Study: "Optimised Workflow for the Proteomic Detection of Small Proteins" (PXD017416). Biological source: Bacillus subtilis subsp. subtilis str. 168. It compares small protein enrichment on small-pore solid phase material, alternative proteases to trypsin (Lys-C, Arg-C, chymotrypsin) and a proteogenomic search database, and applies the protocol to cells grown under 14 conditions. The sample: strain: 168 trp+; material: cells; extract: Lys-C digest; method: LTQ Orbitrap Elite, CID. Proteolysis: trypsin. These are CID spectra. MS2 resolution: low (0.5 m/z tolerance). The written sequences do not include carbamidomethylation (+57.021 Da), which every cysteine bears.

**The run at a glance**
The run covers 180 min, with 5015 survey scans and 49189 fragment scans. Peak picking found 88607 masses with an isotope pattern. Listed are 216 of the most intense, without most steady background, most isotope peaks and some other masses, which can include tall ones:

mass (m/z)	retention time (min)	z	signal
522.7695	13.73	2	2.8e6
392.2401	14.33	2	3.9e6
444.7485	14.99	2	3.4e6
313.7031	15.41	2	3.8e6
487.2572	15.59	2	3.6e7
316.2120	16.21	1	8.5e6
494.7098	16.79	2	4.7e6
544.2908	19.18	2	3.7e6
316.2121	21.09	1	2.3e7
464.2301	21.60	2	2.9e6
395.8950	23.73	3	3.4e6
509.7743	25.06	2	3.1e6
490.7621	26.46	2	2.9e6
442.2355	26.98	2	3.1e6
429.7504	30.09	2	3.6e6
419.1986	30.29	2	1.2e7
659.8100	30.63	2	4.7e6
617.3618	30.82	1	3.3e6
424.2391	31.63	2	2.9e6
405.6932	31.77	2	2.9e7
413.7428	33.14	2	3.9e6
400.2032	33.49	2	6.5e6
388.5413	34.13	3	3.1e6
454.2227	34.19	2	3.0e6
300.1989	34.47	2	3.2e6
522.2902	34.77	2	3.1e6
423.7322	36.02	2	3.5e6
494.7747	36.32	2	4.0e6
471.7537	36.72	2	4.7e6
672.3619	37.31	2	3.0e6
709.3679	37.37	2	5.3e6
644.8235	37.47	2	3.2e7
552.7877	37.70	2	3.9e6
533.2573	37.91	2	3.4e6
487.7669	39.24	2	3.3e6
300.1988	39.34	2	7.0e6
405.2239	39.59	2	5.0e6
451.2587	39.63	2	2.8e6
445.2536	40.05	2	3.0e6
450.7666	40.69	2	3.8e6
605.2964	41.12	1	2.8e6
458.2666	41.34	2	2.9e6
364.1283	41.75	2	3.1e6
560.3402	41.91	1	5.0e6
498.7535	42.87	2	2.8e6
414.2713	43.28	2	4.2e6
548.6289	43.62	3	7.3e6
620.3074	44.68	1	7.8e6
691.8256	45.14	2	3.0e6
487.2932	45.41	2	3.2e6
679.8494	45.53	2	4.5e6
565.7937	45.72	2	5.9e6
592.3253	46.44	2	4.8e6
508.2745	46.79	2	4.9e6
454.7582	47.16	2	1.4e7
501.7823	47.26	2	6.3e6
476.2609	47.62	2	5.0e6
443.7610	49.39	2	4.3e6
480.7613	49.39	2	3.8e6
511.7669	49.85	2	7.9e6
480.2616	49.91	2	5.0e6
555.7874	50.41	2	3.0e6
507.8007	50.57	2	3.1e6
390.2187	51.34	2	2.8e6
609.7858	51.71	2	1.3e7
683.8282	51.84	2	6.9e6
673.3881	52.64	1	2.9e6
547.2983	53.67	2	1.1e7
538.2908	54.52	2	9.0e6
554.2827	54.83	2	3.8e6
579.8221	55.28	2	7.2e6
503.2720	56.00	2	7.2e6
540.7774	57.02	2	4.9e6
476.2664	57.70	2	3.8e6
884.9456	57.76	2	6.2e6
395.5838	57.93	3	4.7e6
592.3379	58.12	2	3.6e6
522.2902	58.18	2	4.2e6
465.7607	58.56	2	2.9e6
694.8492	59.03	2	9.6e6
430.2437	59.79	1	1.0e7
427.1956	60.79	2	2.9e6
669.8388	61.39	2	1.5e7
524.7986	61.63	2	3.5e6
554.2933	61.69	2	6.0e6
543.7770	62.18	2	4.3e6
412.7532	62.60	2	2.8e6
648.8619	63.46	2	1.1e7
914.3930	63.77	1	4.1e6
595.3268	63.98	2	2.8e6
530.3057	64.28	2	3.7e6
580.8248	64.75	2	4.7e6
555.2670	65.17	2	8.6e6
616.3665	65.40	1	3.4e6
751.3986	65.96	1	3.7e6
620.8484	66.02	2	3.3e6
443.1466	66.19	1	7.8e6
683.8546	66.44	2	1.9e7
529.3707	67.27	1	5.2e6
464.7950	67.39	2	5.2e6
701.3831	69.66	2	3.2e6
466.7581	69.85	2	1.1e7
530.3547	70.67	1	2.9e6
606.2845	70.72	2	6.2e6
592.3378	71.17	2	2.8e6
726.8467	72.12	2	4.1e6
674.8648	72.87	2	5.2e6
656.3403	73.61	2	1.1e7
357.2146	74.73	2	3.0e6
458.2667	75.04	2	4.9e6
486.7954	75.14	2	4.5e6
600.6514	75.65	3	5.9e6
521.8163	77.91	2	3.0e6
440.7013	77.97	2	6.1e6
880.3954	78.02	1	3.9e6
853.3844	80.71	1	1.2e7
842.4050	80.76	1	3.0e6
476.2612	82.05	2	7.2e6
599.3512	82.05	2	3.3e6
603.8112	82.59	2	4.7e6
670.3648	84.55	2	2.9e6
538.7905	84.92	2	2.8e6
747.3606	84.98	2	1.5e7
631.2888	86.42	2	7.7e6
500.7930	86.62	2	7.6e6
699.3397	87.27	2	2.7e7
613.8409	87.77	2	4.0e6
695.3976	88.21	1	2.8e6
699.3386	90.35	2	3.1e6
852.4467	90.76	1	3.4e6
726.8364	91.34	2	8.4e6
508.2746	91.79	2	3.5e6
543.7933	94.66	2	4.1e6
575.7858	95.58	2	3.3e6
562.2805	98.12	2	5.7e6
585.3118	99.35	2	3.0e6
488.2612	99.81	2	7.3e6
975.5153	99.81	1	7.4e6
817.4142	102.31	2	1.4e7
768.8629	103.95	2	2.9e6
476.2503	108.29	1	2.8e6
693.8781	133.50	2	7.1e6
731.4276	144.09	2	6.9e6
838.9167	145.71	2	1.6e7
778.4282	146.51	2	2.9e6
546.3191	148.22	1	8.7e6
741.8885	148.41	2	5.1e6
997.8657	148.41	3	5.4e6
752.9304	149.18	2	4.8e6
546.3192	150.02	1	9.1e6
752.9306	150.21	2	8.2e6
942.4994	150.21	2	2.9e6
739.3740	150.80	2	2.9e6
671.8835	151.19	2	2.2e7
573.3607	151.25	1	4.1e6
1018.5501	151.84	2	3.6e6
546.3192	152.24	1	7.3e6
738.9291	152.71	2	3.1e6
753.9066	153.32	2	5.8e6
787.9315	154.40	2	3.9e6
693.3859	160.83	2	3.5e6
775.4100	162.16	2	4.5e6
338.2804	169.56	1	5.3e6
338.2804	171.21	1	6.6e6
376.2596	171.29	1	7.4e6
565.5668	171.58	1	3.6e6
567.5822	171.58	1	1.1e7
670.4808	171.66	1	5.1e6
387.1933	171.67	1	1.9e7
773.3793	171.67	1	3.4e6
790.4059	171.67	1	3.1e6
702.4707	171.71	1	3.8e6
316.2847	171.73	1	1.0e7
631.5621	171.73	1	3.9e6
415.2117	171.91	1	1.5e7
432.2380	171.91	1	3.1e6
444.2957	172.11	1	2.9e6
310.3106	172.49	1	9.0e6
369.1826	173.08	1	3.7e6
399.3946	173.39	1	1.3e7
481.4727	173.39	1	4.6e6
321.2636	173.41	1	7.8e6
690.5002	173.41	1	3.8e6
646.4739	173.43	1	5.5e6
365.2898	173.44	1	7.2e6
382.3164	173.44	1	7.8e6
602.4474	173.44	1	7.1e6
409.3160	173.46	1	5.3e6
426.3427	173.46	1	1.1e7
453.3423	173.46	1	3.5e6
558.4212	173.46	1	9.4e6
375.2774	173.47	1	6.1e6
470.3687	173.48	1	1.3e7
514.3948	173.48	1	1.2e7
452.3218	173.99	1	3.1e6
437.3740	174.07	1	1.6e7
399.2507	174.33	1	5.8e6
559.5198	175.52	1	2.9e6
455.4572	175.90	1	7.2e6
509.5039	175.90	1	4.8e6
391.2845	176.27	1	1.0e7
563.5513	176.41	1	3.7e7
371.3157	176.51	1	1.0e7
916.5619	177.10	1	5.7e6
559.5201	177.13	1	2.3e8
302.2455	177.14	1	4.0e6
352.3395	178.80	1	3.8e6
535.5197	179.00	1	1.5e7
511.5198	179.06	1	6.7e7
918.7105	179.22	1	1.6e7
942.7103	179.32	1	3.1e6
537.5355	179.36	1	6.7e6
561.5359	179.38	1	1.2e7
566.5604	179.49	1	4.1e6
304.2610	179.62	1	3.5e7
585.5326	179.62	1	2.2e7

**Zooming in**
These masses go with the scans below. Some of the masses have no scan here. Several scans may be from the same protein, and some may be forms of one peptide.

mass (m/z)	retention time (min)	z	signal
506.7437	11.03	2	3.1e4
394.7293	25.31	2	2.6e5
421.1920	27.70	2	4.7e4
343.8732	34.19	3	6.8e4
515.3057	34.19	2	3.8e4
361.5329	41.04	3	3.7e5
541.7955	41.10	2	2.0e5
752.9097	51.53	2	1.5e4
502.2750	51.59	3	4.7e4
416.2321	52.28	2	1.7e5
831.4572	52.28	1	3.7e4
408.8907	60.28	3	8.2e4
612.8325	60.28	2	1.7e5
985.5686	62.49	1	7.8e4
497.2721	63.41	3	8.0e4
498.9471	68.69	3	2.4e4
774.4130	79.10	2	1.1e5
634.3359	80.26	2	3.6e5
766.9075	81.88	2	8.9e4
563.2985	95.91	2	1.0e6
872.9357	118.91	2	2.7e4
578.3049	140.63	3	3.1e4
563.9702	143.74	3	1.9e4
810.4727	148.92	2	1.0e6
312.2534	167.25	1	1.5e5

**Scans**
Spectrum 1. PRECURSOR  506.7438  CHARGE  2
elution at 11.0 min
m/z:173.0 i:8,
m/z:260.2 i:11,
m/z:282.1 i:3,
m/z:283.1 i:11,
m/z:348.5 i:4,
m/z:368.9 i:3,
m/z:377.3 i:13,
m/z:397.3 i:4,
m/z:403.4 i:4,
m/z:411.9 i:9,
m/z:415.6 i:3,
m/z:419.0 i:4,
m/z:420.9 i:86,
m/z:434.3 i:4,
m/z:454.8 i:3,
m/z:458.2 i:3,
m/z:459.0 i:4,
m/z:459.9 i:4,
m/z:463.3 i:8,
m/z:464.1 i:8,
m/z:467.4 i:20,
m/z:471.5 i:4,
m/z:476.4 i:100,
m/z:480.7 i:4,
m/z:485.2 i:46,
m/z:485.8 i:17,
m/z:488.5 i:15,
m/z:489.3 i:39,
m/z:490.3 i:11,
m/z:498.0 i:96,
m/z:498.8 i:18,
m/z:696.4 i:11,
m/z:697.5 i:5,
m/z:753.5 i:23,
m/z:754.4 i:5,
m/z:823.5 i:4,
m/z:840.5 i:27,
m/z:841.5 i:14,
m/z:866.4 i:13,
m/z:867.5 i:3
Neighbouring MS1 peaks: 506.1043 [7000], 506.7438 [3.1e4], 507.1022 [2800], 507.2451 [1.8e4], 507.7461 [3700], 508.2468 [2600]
Rank 1: (carb)-ESGGNQHLK
Posterior probability: 85%
Matched peaks:
498.0 → prec-H2O++
420.9 → y8++
840.5 → y8
753.5 → y7
841.5 → y8 isotope
377.3 → y7++ or b7++
866.4 → b8
260.2 → y2 or b2
696.4 → y6
411.9 → y8-H2O++
173.0 → b1
697.5 → y6 isotope
754.4 → y7 isotope
397.3 → y3
823.5 → y8-NH3
867.5 → b8 isotope

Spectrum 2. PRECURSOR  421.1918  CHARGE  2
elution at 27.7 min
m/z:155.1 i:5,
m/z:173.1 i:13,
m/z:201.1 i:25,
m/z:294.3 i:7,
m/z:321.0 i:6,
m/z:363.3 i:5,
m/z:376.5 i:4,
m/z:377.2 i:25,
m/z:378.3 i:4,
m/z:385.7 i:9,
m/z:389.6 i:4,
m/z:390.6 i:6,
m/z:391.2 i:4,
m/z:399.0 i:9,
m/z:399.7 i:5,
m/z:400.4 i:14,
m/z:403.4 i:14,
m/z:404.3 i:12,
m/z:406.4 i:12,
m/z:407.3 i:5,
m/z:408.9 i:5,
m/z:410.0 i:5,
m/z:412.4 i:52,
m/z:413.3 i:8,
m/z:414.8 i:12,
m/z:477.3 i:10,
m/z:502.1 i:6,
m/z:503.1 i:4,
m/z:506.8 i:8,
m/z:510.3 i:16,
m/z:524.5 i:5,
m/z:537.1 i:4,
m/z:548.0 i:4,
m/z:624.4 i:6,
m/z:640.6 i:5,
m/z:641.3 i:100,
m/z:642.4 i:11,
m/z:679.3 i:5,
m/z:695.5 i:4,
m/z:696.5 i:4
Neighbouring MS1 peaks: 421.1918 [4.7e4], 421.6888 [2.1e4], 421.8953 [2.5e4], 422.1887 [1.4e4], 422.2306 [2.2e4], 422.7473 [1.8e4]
Rank 1: AEMSEFK
Posterior probability: 98%
Matched peaks:
641.3 → y5
412.4 → prec-H2O++
201.1 → b2
510.3 → y4
173.1 → a2
642.4 → y5 isotope
385.7 → y6++
294.3 → y2
624.4 → y5-NH3
695.5 → b6

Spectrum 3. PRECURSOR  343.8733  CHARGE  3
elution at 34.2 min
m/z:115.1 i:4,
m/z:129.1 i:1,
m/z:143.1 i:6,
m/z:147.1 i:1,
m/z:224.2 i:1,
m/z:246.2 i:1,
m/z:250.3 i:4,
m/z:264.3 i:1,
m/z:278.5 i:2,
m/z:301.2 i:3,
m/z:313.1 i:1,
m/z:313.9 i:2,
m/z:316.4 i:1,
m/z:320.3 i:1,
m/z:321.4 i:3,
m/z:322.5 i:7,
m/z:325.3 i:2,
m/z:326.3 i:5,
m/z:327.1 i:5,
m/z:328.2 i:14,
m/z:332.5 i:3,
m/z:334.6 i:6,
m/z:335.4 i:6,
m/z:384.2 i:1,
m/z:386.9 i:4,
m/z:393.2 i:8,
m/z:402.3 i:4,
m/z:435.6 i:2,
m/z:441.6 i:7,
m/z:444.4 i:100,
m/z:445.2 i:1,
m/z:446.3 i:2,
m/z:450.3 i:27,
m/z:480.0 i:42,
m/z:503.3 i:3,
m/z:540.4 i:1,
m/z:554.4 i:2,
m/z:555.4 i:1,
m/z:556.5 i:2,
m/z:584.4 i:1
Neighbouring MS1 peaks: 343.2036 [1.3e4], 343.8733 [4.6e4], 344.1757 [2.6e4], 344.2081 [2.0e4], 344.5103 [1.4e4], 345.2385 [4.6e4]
Rank 1: AADRLGVSIK
Posterior probability: 99%
Matched peaks:
444.4 → y8++
480.0 → y9++
143.1 → b2
115.1 → a2
386.9 → y7++
503.3 → y5

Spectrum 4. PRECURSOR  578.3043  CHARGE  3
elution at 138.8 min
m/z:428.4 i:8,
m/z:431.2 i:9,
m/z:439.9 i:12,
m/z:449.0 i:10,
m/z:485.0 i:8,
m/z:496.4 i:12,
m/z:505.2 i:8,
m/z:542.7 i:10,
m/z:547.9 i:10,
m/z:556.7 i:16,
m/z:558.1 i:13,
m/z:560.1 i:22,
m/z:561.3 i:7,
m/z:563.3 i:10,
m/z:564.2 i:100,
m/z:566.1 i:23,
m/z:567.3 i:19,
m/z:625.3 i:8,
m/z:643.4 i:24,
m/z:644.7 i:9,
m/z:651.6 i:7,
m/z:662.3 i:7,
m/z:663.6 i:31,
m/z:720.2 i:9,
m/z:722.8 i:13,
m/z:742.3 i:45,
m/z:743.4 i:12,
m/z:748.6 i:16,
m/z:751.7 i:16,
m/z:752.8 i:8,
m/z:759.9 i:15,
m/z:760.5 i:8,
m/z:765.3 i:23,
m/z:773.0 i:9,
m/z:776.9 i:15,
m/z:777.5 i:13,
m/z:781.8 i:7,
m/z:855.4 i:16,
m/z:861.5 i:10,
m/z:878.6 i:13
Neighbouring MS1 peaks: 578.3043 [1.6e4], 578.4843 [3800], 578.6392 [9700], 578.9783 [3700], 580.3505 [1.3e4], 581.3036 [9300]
Rank 1: (carb)-HNLPFLLLVDDEHK
Posterior probability: 85%
Matched peaks:
742.3 → y6
663.6 → y11++
643.4 → y5
765.3 → b6
855.4 → y7
776.9 → y13++
878.6 → b7
439.9 → b7++
496.4 → b8++
743.4 → y6 isotope
720.2 → y12++
428.4 → y7++
485.0 → y8++
505.2 → b4

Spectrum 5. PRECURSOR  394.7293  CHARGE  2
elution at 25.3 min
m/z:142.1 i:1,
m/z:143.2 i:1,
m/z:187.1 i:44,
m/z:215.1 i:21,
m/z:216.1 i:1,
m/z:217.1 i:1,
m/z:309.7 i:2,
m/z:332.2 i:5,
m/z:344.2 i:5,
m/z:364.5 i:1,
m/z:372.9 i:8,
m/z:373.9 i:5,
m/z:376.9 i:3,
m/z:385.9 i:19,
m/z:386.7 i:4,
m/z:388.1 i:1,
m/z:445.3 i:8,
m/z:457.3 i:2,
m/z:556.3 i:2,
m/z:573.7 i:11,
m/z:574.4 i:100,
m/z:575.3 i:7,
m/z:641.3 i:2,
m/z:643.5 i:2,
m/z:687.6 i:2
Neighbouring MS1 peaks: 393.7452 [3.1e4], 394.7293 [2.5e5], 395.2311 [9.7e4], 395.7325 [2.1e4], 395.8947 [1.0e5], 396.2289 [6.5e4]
Rank 1: TIEIGQK
Posterior probability: 98%
Matched peaks:
574.4 → y5
187.1 → a2
215.1 → b2
385.9 → prec-H2O++
445.3 → y4
575.3 → y5 isotope
332.2 → y3
556.3 → y5-H2O
457.3 → b4

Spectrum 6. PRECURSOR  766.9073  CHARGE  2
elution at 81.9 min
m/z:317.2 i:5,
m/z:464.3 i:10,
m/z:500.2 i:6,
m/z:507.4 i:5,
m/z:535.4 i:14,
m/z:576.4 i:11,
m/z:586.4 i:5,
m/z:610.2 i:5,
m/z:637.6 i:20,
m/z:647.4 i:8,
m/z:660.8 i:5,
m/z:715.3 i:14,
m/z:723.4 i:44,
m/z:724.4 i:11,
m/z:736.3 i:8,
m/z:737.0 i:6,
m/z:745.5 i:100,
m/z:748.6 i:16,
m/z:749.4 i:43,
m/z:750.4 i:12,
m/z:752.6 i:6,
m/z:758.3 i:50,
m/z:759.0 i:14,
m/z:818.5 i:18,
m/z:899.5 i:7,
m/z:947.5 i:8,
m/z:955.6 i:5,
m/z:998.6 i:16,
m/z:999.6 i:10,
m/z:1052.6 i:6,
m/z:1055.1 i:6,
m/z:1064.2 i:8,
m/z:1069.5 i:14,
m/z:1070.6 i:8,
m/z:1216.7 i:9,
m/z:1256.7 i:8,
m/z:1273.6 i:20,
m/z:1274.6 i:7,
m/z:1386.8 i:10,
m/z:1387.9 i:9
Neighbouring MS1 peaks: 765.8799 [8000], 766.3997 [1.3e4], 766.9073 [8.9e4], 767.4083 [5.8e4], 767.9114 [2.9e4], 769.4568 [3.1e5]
Rank 1: (carb)-SEAVREPSVAFGIK
Posterior probability: 55%
Matched peaks:
758.3 → prec-H2O++
637.6 → y12++ or b12++
1273.6 → b12 or y12
818.5 → y8
998.6 → b9
1069.5 → b10
535.4 → y5
715.3 → b6
999.6 → b9 isotope
1386.8 → b13
464.3 → y4
1216.7 → b11
1387.9 → b13 isotope
1256.7 → y12-NH3 or b12-NH3
1070.6 → b10 isotope
947.5 → y9
899.5 → b8
1052.6 → b10-NH3
586.4 → b5
317.2 → y3

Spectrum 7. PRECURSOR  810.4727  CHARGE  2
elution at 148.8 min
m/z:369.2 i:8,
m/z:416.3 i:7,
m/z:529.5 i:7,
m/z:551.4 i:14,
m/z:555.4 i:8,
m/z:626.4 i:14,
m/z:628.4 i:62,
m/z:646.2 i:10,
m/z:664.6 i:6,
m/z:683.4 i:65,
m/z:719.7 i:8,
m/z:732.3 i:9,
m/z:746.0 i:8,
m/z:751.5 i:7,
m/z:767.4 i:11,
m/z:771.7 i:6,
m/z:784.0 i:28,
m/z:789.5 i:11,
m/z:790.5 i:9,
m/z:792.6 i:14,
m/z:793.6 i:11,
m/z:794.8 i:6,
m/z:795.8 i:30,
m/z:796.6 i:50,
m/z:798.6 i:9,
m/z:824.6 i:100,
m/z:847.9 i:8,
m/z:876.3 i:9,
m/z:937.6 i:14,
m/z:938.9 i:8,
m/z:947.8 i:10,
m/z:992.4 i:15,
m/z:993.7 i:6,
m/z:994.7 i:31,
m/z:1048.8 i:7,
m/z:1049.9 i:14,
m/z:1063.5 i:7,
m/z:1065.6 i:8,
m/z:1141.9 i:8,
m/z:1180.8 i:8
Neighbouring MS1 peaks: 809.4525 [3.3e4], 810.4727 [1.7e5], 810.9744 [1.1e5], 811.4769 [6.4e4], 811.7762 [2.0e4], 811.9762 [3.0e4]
Rank 1: (carb)-IVIADAGLPVPDGVLK
Posterior probability: 90%
Matched peaks:
824.6 → y8
683.4 → b7
628.4 → y6
796.6 → b8
994.7 → y10
937.6 → y9
626.4 → b6
555.4 → b5
369.2 → b3
1180.8 → y12
1065.6 → y11
416.3 → y4

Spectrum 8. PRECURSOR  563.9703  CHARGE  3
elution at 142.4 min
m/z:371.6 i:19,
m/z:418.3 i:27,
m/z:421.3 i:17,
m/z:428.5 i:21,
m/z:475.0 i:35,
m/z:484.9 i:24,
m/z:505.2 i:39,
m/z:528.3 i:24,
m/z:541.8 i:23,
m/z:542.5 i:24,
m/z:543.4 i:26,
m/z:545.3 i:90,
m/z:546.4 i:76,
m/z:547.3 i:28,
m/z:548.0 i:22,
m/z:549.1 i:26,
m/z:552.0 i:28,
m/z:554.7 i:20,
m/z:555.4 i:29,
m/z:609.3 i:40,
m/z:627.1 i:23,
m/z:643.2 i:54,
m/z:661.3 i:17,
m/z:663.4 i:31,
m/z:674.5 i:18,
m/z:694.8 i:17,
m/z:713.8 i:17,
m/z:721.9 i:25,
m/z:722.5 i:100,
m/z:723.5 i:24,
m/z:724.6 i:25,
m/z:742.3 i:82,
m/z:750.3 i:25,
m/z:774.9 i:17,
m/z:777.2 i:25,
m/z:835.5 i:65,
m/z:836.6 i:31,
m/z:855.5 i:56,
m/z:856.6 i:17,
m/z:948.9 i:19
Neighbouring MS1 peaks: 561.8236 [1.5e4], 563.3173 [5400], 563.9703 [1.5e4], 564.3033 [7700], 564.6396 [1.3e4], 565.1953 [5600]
Compared with scan 4, this peptide measures about 43.00 Da lighter. Recurring here: scan 4's y5, y6, y7, y7++, y8++, y11++ and y13++. Shifted by that mass, divided by the ion's charge: scan 4's b6 to 722.5, b7 to 835.5, b7++ to 418.3, b8++ to 475.0.
Rank 1: HNLPFLLLVDDEHK
Posterior probability: 99%
Matched peaks:
722.5 → b6
742.3 → y6
835.5 → b7
855.5 → y7
643.2 → y5
609.3 → b5
475.0 → b8++
663.4 → y11++
836.6 → b7 isotope
418.3 → b7++
777.2 → y13++
528.3 → y4
484.9 → y8++
723.5 → b6 isotope
428.5 → y7++
856.6 → y7 isotope

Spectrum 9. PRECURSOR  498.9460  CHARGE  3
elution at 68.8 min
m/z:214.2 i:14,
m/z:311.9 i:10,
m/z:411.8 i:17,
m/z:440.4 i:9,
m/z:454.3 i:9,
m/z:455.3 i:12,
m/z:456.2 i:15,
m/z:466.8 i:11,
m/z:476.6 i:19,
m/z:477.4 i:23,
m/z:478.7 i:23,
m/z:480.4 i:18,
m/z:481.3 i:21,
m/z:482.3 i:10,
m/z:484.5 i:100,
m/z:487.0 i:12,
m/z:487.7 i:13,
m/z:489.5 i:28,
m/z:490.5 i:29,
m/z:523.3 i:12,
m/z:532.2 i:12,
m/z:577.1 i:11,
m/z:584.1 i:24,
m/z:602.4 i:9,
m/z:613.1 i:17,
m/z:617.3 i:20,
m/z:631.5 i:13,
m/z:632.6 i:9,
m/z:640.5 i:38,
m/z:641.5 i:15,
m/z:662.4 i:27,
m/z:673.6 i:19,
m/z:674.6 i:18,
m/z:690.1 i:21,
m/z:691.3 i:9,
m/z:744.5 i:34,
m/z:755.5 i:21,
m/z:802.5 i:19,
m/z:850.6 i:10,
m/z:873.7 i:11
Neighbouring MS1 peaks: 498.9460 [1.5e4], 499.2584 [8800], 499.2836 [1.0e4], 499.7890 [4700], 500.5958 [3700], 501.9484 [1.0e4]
Rank 1: (carb)-VKDHVAEALQTLK
Posterior probability: 75%
Matched peaks:
489.5 → y4
673.6 → y6
802.5 → y7
411.8 → b7++
613.1 → y11++
523.3 → b4
487.0 → y9++
873.7 → y8
311.9 → b5++
602.4 → y5

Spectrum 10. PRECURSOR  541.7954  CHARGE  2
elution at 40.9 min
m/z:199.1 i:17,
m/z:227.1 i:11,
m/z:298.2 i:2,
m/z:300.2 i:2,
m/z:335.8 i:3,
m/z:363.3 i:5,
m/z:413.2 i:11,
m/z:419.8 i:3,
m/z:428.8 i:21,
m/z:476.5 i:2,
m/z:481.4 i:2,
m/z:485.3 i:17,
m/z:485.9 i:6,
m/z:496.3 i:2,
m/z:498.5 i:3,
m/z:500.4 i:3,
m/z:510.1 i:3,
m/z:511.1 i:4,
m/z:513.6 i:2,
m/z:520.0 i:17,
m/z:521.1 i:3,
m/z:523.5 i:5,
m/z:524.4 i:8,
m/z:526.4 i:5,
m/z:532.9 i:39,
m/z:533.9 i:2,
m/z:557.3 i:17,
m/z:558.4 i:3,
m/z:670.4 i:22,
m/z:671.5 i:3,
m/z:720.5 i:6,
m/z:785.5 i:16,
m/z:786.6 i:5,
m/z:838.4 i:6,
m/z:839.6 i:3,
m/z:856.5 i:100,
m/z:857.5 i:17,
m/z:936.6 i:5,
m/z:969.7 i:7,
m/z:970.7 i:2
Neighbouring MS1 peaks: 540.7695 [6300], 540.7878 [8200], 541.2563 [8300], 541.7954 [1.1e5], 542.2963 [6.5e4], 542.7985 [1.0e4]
Rank 1: ILADLGHTDK
Posterior probability: 99%
Matched peaks:
856.5 → y8
532.9 → prec-H2O++
670.4 → y6
428.8 → y8++
485.3 → y9++
857.5 → y8 isotope
557.3 → y5
199.1 → a2
785.5 → y7
227.1 → b2
413.2 → b4
838.4 → y8-H2O
720.5 → b7
936.6 → b9
363.3 → y3
526.4 → b5
786.6 → y7 isotope
498.5 → a5
839.6 → y8-H2O isotope
500.4 → y4
558.4 → y5 isotope
335.8 → y6++
419.8 → y8-H2O++
671.5 → y6 isotope
298.2 → b3

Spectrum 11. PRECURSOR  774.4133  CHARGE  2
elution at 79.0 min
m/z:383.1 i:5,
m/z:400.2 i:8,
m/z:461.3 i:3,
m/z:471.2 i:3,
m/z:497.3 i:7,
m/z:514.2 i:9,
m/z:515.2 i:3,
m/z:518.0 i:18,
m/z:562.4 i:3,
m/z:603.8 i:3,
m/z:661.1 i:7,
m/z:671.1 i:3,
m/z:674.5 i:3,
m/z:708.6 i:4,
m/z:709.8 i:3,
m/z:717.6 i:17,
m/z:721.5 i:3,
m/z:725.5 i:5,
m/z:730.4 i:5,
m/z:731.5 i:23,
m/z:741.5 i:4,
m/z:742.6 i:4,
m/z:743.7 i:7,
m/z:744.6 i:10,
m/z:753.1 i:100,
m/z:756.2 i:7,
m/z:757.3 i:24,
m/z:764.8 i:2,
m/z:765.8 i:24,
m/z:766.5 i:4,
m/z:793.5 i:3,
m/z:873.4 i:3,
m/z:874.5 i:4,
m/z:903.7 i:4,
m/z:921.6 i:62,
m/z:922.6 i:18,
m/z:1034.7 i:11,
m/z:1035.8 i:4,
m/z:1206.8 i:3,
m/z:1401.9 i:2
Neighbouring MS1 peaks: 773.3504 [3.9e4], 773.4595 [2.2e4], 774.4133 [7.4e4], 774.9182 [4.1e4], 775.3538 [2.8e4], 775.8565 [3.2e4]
Rank 1: (carb)-ALNGDIPVYRSATK
Posterior probability: 85%
Matched peaks:
921.6 → y8
765.8 → prec-H2O++
518.0 → y9++
922.6 → y8 isotope
717.6 → y13++
1034.7 → y9
514.2 → b5
661.1 → y12++
497.3 → b5-NH3
725.5 → y6
1035.8 → y9 isotope
903.7 → y8-H2O
461.3 → y8++
1206.8 → y11
562.4 → y5
515.2 → b5 isotope
1401.9 → b13

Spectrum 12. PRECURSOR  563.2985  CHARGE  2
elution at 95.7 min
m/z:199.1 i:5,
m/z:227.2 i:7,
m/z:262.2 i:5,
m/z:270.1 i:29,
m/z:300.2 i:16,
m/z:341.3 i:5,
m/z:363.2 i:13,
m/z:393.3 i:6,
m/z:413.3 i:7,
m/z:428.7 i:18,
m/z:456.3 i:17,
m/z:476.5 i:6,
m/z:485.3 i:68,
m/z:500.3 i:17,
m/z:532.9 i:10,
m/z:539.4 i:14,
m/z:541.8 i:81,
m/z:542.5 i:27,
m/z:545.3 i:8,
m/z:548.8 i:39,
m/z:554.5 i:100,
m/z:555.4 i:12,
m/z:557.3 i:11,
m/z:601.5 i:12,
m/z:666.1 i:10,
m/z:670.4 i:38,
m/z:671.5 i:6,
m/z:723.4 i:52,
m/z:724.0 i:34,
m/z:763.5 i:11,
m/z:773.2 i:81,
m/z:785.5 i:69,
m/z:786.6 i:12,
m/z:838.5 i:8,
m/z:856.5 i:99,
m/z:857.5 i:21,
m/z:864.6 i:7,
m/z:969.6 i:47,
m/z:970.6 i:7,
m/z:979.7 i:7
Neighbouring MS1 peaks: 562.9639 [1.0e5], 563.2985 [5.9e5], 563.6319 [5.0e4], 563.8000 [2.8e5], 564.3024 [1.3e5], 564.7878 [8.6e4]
Compared with scan 10, this peptide measures about 43.01 Da heavier. Recurring here: scan 10's y3, y4, y5, y6, y7, y8, y8++ and y9++. Shifted by that mass: that scan's b3 to 341.3, b4 to 456.3, b7 to 763.5, b9 to 979.7.
Rank 1: (carb)-ILADLGHTDK
Posterior probability: 85%
Matched peaks:
554.5 → prec-H2O++
856.5 → y8
785.5 → y7
485.3 → y9++
969.6 → y9
670.4 → y6
270.1 → b2 or y5-H2O++
857.5 → y8 isotope
428.7 → y8++
456.3 → b4
500.3 → y4
539.4 → y5-H2O
363.2 → y3
786.6 → y7 isotope
763.5 → b7
557.3 → y5
838.5 → y8-H2O
864.6 → b8
970.6 → y9 isotope
979.7 → b9
671.5 → y6 isotope
393.3 → y7++
476.5 → y9-H2O++
262.2 → y2
341.3 → b3

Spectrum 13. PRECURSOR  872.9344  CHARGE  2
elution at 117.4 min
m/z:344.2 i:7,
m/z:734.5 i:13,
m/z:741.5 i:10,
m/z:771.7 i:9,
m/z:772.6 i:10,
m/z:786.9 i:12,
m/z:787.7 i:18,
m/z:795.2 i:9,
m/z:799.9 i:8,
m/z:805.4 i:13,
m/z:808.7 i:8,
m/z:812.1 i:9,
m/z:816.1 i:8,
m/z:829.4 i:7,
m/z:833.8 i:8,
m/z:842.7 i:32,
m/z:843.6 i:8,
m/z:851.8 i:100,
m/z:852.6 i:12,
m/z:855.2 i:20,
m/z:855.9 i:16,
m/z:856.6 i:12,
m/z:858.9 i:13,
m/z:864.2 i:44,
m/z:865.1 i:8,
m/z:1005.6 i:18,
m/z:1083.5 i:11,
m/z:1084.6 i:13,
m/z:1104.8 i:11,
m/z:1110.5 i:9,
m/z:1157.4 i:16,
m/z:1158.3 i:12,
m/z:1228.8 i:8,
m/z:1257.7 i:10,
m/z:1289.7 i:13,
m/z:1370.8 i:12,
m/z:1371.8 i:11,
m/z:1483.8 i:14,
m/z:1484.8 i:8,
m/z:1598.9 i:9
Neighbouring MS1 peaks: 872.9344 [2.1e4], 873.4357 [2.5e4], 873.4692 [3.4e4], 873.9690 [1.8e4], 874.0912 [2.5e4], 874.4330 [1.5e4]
Rank 1: (carb)-EYMGIERSTFLIDK
Posterior probability: 35%
Matched peaks:
864.2 → prec-H2O++
1483.8 → b12
1370.8 → b11
1371.8 → b11 isotope
1257.7 → b10
1598.9 → b13
1110.5 → b9
1484.8 → b12 isotope
799.9 → b13++

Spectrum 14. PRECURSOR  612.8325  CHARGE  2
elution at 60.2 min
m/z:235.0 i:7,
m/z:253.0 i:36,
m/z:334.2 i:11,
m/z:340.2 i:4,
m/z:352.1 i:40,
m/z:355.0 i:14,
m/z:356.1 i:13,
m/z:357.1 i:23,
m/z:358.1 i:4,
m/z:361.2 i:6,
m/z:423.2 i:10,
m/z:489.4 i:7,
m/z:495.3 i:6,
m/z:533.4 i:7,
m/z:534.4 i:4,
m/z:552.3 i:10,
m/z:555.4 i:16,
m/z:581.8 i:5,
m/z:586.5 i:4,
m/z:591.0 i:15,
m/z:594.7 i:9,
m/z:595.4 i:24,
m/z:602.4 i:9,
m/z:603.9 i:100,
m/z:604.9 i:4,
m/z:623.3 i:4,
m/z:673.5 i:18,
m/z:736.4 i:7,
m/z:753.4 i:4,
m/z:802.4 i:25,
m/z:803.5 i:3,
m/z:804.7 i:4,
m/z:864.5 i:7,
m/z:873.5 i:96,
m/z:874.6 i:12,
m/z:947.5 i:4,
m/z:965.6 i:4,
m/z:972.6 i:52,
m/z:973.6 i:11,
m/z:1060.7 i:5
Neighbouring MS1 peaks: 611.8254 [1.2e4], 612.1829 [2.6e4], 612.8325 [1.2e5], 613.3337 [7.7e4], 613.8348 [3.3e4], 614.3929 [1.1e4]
Rank 1: DHVAEALQTLK
Posterior probability: 99%
Matched peaks:
603.9 → prec-H2O++
873.5 → y8
972.6 → y9
352.1 → b3
253.0 → b2
802.4 → y7
595.4 → a6
673.5 → y6
555.4 → y10++
874.6 → y8 isotope
973.6 → y9 isotope
334.2 → b3-H2O
552.3 → b5
423.2 → b4
602.4 → y5
489.4 → y4
864.5 → b8
235.0 → b2-H2O
736.4 → b7
361.2 → y3
965.6 → b9
947.5 → b9-H2O
623.3 → b6
803.5 → y7 isotope

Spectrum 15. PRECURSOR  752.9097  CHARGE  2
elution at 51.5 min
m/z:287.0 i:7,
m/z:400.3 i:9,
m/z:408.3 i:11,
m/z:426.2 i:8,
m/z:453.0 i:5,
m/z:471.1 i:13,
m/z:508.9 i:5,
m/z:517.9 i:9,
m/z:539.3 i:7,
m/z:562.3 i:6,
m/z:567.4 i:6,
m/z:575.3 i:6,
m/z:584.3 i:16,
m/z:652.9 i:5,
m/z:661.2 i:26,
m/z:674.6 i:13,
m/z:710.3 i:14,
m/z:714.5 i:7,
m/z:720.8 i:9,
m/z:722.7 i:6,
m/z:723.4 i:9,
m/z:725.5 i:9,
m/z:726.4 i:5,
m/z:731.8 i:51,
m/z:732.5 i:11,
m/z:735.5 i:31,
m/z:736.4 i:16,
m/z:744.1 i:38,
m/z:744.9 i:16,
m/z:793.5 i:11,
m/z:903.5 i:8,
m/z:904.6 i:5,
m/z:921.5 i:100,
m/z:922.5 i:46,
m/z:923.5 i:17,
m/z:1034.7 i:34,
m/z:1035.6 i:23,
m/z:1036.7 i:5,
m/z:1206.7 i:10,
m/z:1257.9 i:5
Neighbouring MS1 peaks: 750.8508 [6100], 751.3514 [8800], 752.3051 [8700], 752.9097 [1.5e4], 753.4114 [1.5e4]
Compared with scan 11, the neutral mass is about 43.01 Da lighter. Recurring here: scan 11's y5, y6, y8, y9, y9++, y11 and y12++. Moved by the same mass: that scan's b5 to 471.1.
Rank 1: ALNGDIPVYRSATK
Posterior probability: 99%
Matched peaks:
921.5 → y8
922.5 → y8 isotope
744.1 → prec-H2O++
1034.7 → y9
661.2 → y12++
1035.6 → y9 isotope
584.3 → b6
471.1 → b5
1206.7 → y11
725.5 → y6
517.9 → y9++
903.5 → y8-H2O
575.3 → y10++
567.4 → b6-NH3
562.3 → y5
508.9 → y9-H2O++
1257.9 → b12
726.4 → y6 isotope

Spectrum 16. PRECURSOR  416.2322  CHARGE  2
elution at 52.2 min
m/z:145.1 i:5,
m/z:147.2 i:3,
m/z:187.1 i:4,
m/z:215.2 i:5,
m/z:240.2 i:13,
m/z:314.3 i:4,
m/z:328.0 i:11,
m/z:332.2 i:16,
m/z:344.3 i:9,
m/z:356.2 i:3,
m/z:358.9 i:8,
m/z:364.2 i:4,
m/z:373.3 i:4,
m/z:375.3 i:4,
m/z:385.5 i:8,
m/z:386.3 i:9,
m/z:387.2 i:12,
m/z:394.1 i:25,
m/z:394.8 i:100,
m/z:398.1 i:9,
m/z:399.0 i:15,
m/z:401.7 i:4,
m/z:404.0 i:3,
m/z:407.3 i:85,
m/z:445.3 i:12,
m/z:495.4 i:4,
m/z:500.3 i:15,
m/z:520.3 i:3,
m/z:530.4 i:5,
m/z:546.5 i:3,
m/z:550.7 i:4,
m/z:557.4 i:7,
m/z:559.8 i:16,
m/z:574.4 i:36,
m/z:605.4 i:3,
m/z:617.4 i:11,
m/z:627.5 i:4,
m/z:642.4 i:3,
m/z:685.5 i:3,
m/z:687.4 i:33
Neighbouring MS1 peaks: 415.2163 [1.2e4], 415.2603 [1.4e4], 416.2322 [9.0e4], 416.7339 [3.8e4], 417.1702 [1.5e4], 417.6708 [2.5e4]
Relative to scan 5, this peptide measures about 43.01 Da heavier. Recurring here: that scan's y3, y4 and y5. Moved by the same mass: scan 5's b4 to 500.3.
Rank 1: (carb)-TIEIGQK
Posterior probability: 90%
Matched peaks:
407.3 → prec-H2O++
574.4 → y5
687.4 → y6
332.2 → y3
500.3 → b4
240.2 → b2-H2O
387.2 → b3
445.3 → y4
344.3 → y6++
145.1 → b1
314.3 → y3-H2O
685.5 → b6
147.2 → y1

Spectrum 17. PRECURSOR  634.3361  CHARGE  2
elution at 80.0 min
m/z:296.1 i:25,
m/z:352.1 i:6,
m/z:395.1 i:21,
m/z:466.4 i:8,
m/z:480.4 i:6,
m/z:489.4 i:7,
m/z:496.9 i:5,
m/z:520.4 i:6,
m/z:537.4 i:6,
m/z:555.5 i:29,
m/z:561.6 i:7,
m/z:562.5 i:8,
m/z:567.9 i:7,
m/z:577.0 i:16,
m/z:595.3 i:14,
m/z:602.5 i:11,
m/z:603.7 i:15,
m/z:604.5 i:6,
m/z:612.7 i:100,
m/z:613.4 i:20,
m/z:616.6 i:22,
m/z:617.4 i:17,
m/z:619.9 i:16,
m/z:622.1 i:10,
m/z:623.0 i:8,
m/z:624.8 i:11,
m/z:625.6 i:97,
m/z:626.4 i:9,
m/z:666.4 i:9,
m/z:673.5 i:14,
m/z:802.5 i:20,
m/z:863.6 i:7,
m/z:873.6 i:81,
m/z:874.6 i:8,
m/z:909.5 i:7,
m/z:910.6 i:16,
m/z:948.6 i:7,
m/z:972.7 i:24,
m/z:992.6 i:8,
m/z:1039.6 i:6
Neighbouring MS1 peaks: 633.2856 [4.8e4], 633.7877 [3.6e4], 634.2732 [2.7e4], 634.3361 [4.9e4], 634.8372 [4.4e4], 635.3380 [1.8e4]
Against scan 14, the neutral mass is about 43.01 Da heavier. Shared peaks include that scan's y4, y5, y6, y7, y8, y9 and y10++. Moved by the same mass: that scan's b2 to 296.1, b3 to 395.1, b4 to 466.4, b5 to 595.3, b6 to 666.4.
Rank 1: (carb)-DHVAEALQTLK
Posterior probability: 85%
Matched peaks:
625.6 → prec-H2O++
873.6 → y8
555.5 → y10++
296.1 → b2
972.7 → y9
395.1 → b3
802.5 → y7
673.5 → y6
595.3 → b5
602.5 → y5
666.4 → b6
466.4 → b4
874.6 → y8 isotope
489.4 → y4

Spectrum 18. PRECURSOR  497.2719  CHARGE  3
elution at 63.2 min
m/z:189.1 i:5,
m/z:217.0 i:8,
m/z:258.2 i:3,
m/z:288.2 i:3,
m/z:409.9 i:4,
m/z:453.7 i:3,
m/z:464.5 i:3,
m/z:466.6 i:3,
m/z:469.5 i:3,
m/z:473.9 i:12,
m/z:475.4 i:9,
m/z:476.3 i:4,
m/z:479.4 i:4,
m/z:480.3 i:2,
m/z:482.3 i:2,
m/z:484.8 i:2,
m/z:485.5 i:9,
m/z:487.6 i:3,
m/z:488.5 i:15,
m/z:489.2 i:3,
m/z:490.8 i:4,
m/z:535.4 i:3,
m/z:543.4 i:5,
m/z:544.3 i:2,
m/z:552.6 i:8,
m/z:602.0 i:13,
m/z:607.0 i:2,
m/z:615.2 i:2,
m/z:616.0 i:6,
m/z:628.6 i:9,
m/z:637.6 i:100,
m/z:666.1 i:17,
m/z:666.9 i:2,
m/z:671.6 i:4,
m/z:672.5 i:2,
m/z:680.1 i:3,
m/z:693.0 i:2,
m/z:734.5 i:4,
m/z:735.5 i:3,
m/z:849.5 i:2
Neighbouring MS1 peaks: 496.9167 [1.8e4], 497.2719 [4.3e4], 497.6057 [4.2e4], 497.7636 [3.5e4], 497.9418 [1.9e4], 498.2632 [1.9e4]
Rank 1: SEAVREPSVAFGIK
Posterior probability: 99%
Matched peaks:
637.6 → y12++
602.0 → y11++
628.6 → y12-H2O++
552.6 → y10++
217.0 → b2
616.0 → b12++
543.4 → b5
189.1 → a2
409.9 → y8++
464.5 → y4
535.4 → y5
288.2 → b3
544.3 → b5 isotope

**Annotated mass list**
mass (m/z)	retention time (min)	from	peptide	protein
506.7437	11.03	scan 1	(carb)-ESGGNQHLK	manP
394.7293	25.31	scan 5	TIEIGQK	ygaF
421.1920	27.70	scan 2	AEMSEFK	manP
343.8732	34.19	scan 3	AADRLGVSIK	manP
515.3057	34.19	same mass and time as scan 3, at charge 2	AADRLGVSIK	manP
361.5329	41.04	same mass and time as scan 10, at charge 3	ILADLGHTDK	D-ribose pyranase (A0AAP1H5W0)
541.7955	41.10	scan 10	ILADLGHTDK	D-ribose pyranase (A0AAP1H5W0)
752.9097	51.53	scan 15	ALNGDIPVYRSATK	manP
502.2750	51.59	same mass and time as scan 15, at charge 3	ALNGDIPVYRSATK	manP
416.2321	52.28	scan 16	(carb)-TIEIGQK	ygaF
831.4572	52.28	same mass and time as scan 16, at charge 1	(carb)-TIEIGQK	ygaF
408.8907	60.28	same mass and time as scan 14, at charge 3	DHVAEALQTLK	ygaF
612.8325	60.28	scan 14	DHVAEALQTLK	ygaF
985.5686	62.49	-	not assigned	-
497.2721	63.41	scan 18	SEAVREPSVAFGIK	manP
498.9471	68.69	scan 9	(carb)-VKDHVAEALQTLK (uncertain)	ygaF, if the peptide is right
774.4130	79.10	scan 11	(carb)-ALNGDIPVYRSATK	manP
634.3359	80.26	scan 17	(carb)-DHVAEALQTLK	ygaF
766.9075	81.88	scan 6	(carb)-SEAVREPSVAFGIK (uncertain)	manP, if the peptide is right
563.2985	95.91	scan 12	(carb)-ILADLGHTDK	D-ribose pyranase (A0AAP1H5W0)
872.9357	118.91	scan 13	(carb)-EYMGIERSTFLIDK (only a guess)	ygaF, if the peptide is right
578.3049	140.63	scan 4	(carb)-HNLPFLLLVDDEHK	ygaF
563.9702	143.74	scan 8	HNLPFLLLVDDEHK	ygaF
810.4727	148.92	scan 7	(carb)-IVIADAGLPVPDGVLK	D-ribose pyranase (A0AAP1H5W0)
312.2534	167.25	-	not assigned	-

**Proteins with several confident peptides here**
- Scans 1, 2, 3, 11, 15 and 18: 5 peptides of PTS system mannose-specific EIIBCA component (manP, O31645). These scans cover residues 26-35, 96-109, 494-500, 569-582 and 607-615 of its 650 residues. Scan 6 may belong here too.
- Scans 4, 5, 8, 14, 16 and 17: 3 peptides of Peroxiredoxin Bcp (ygaF, Q796Y8). These scans cover residues 2-8, 84-97 and 142-152 of its 157 residues. Scans 9 and 13 may belong here too.
- Scans 7, 10 and 12: 2 peptides of D-ribose pyranase (B4122_4805, A0AAP1H5W0). These scans cover residues 14-39 of its 348 residues.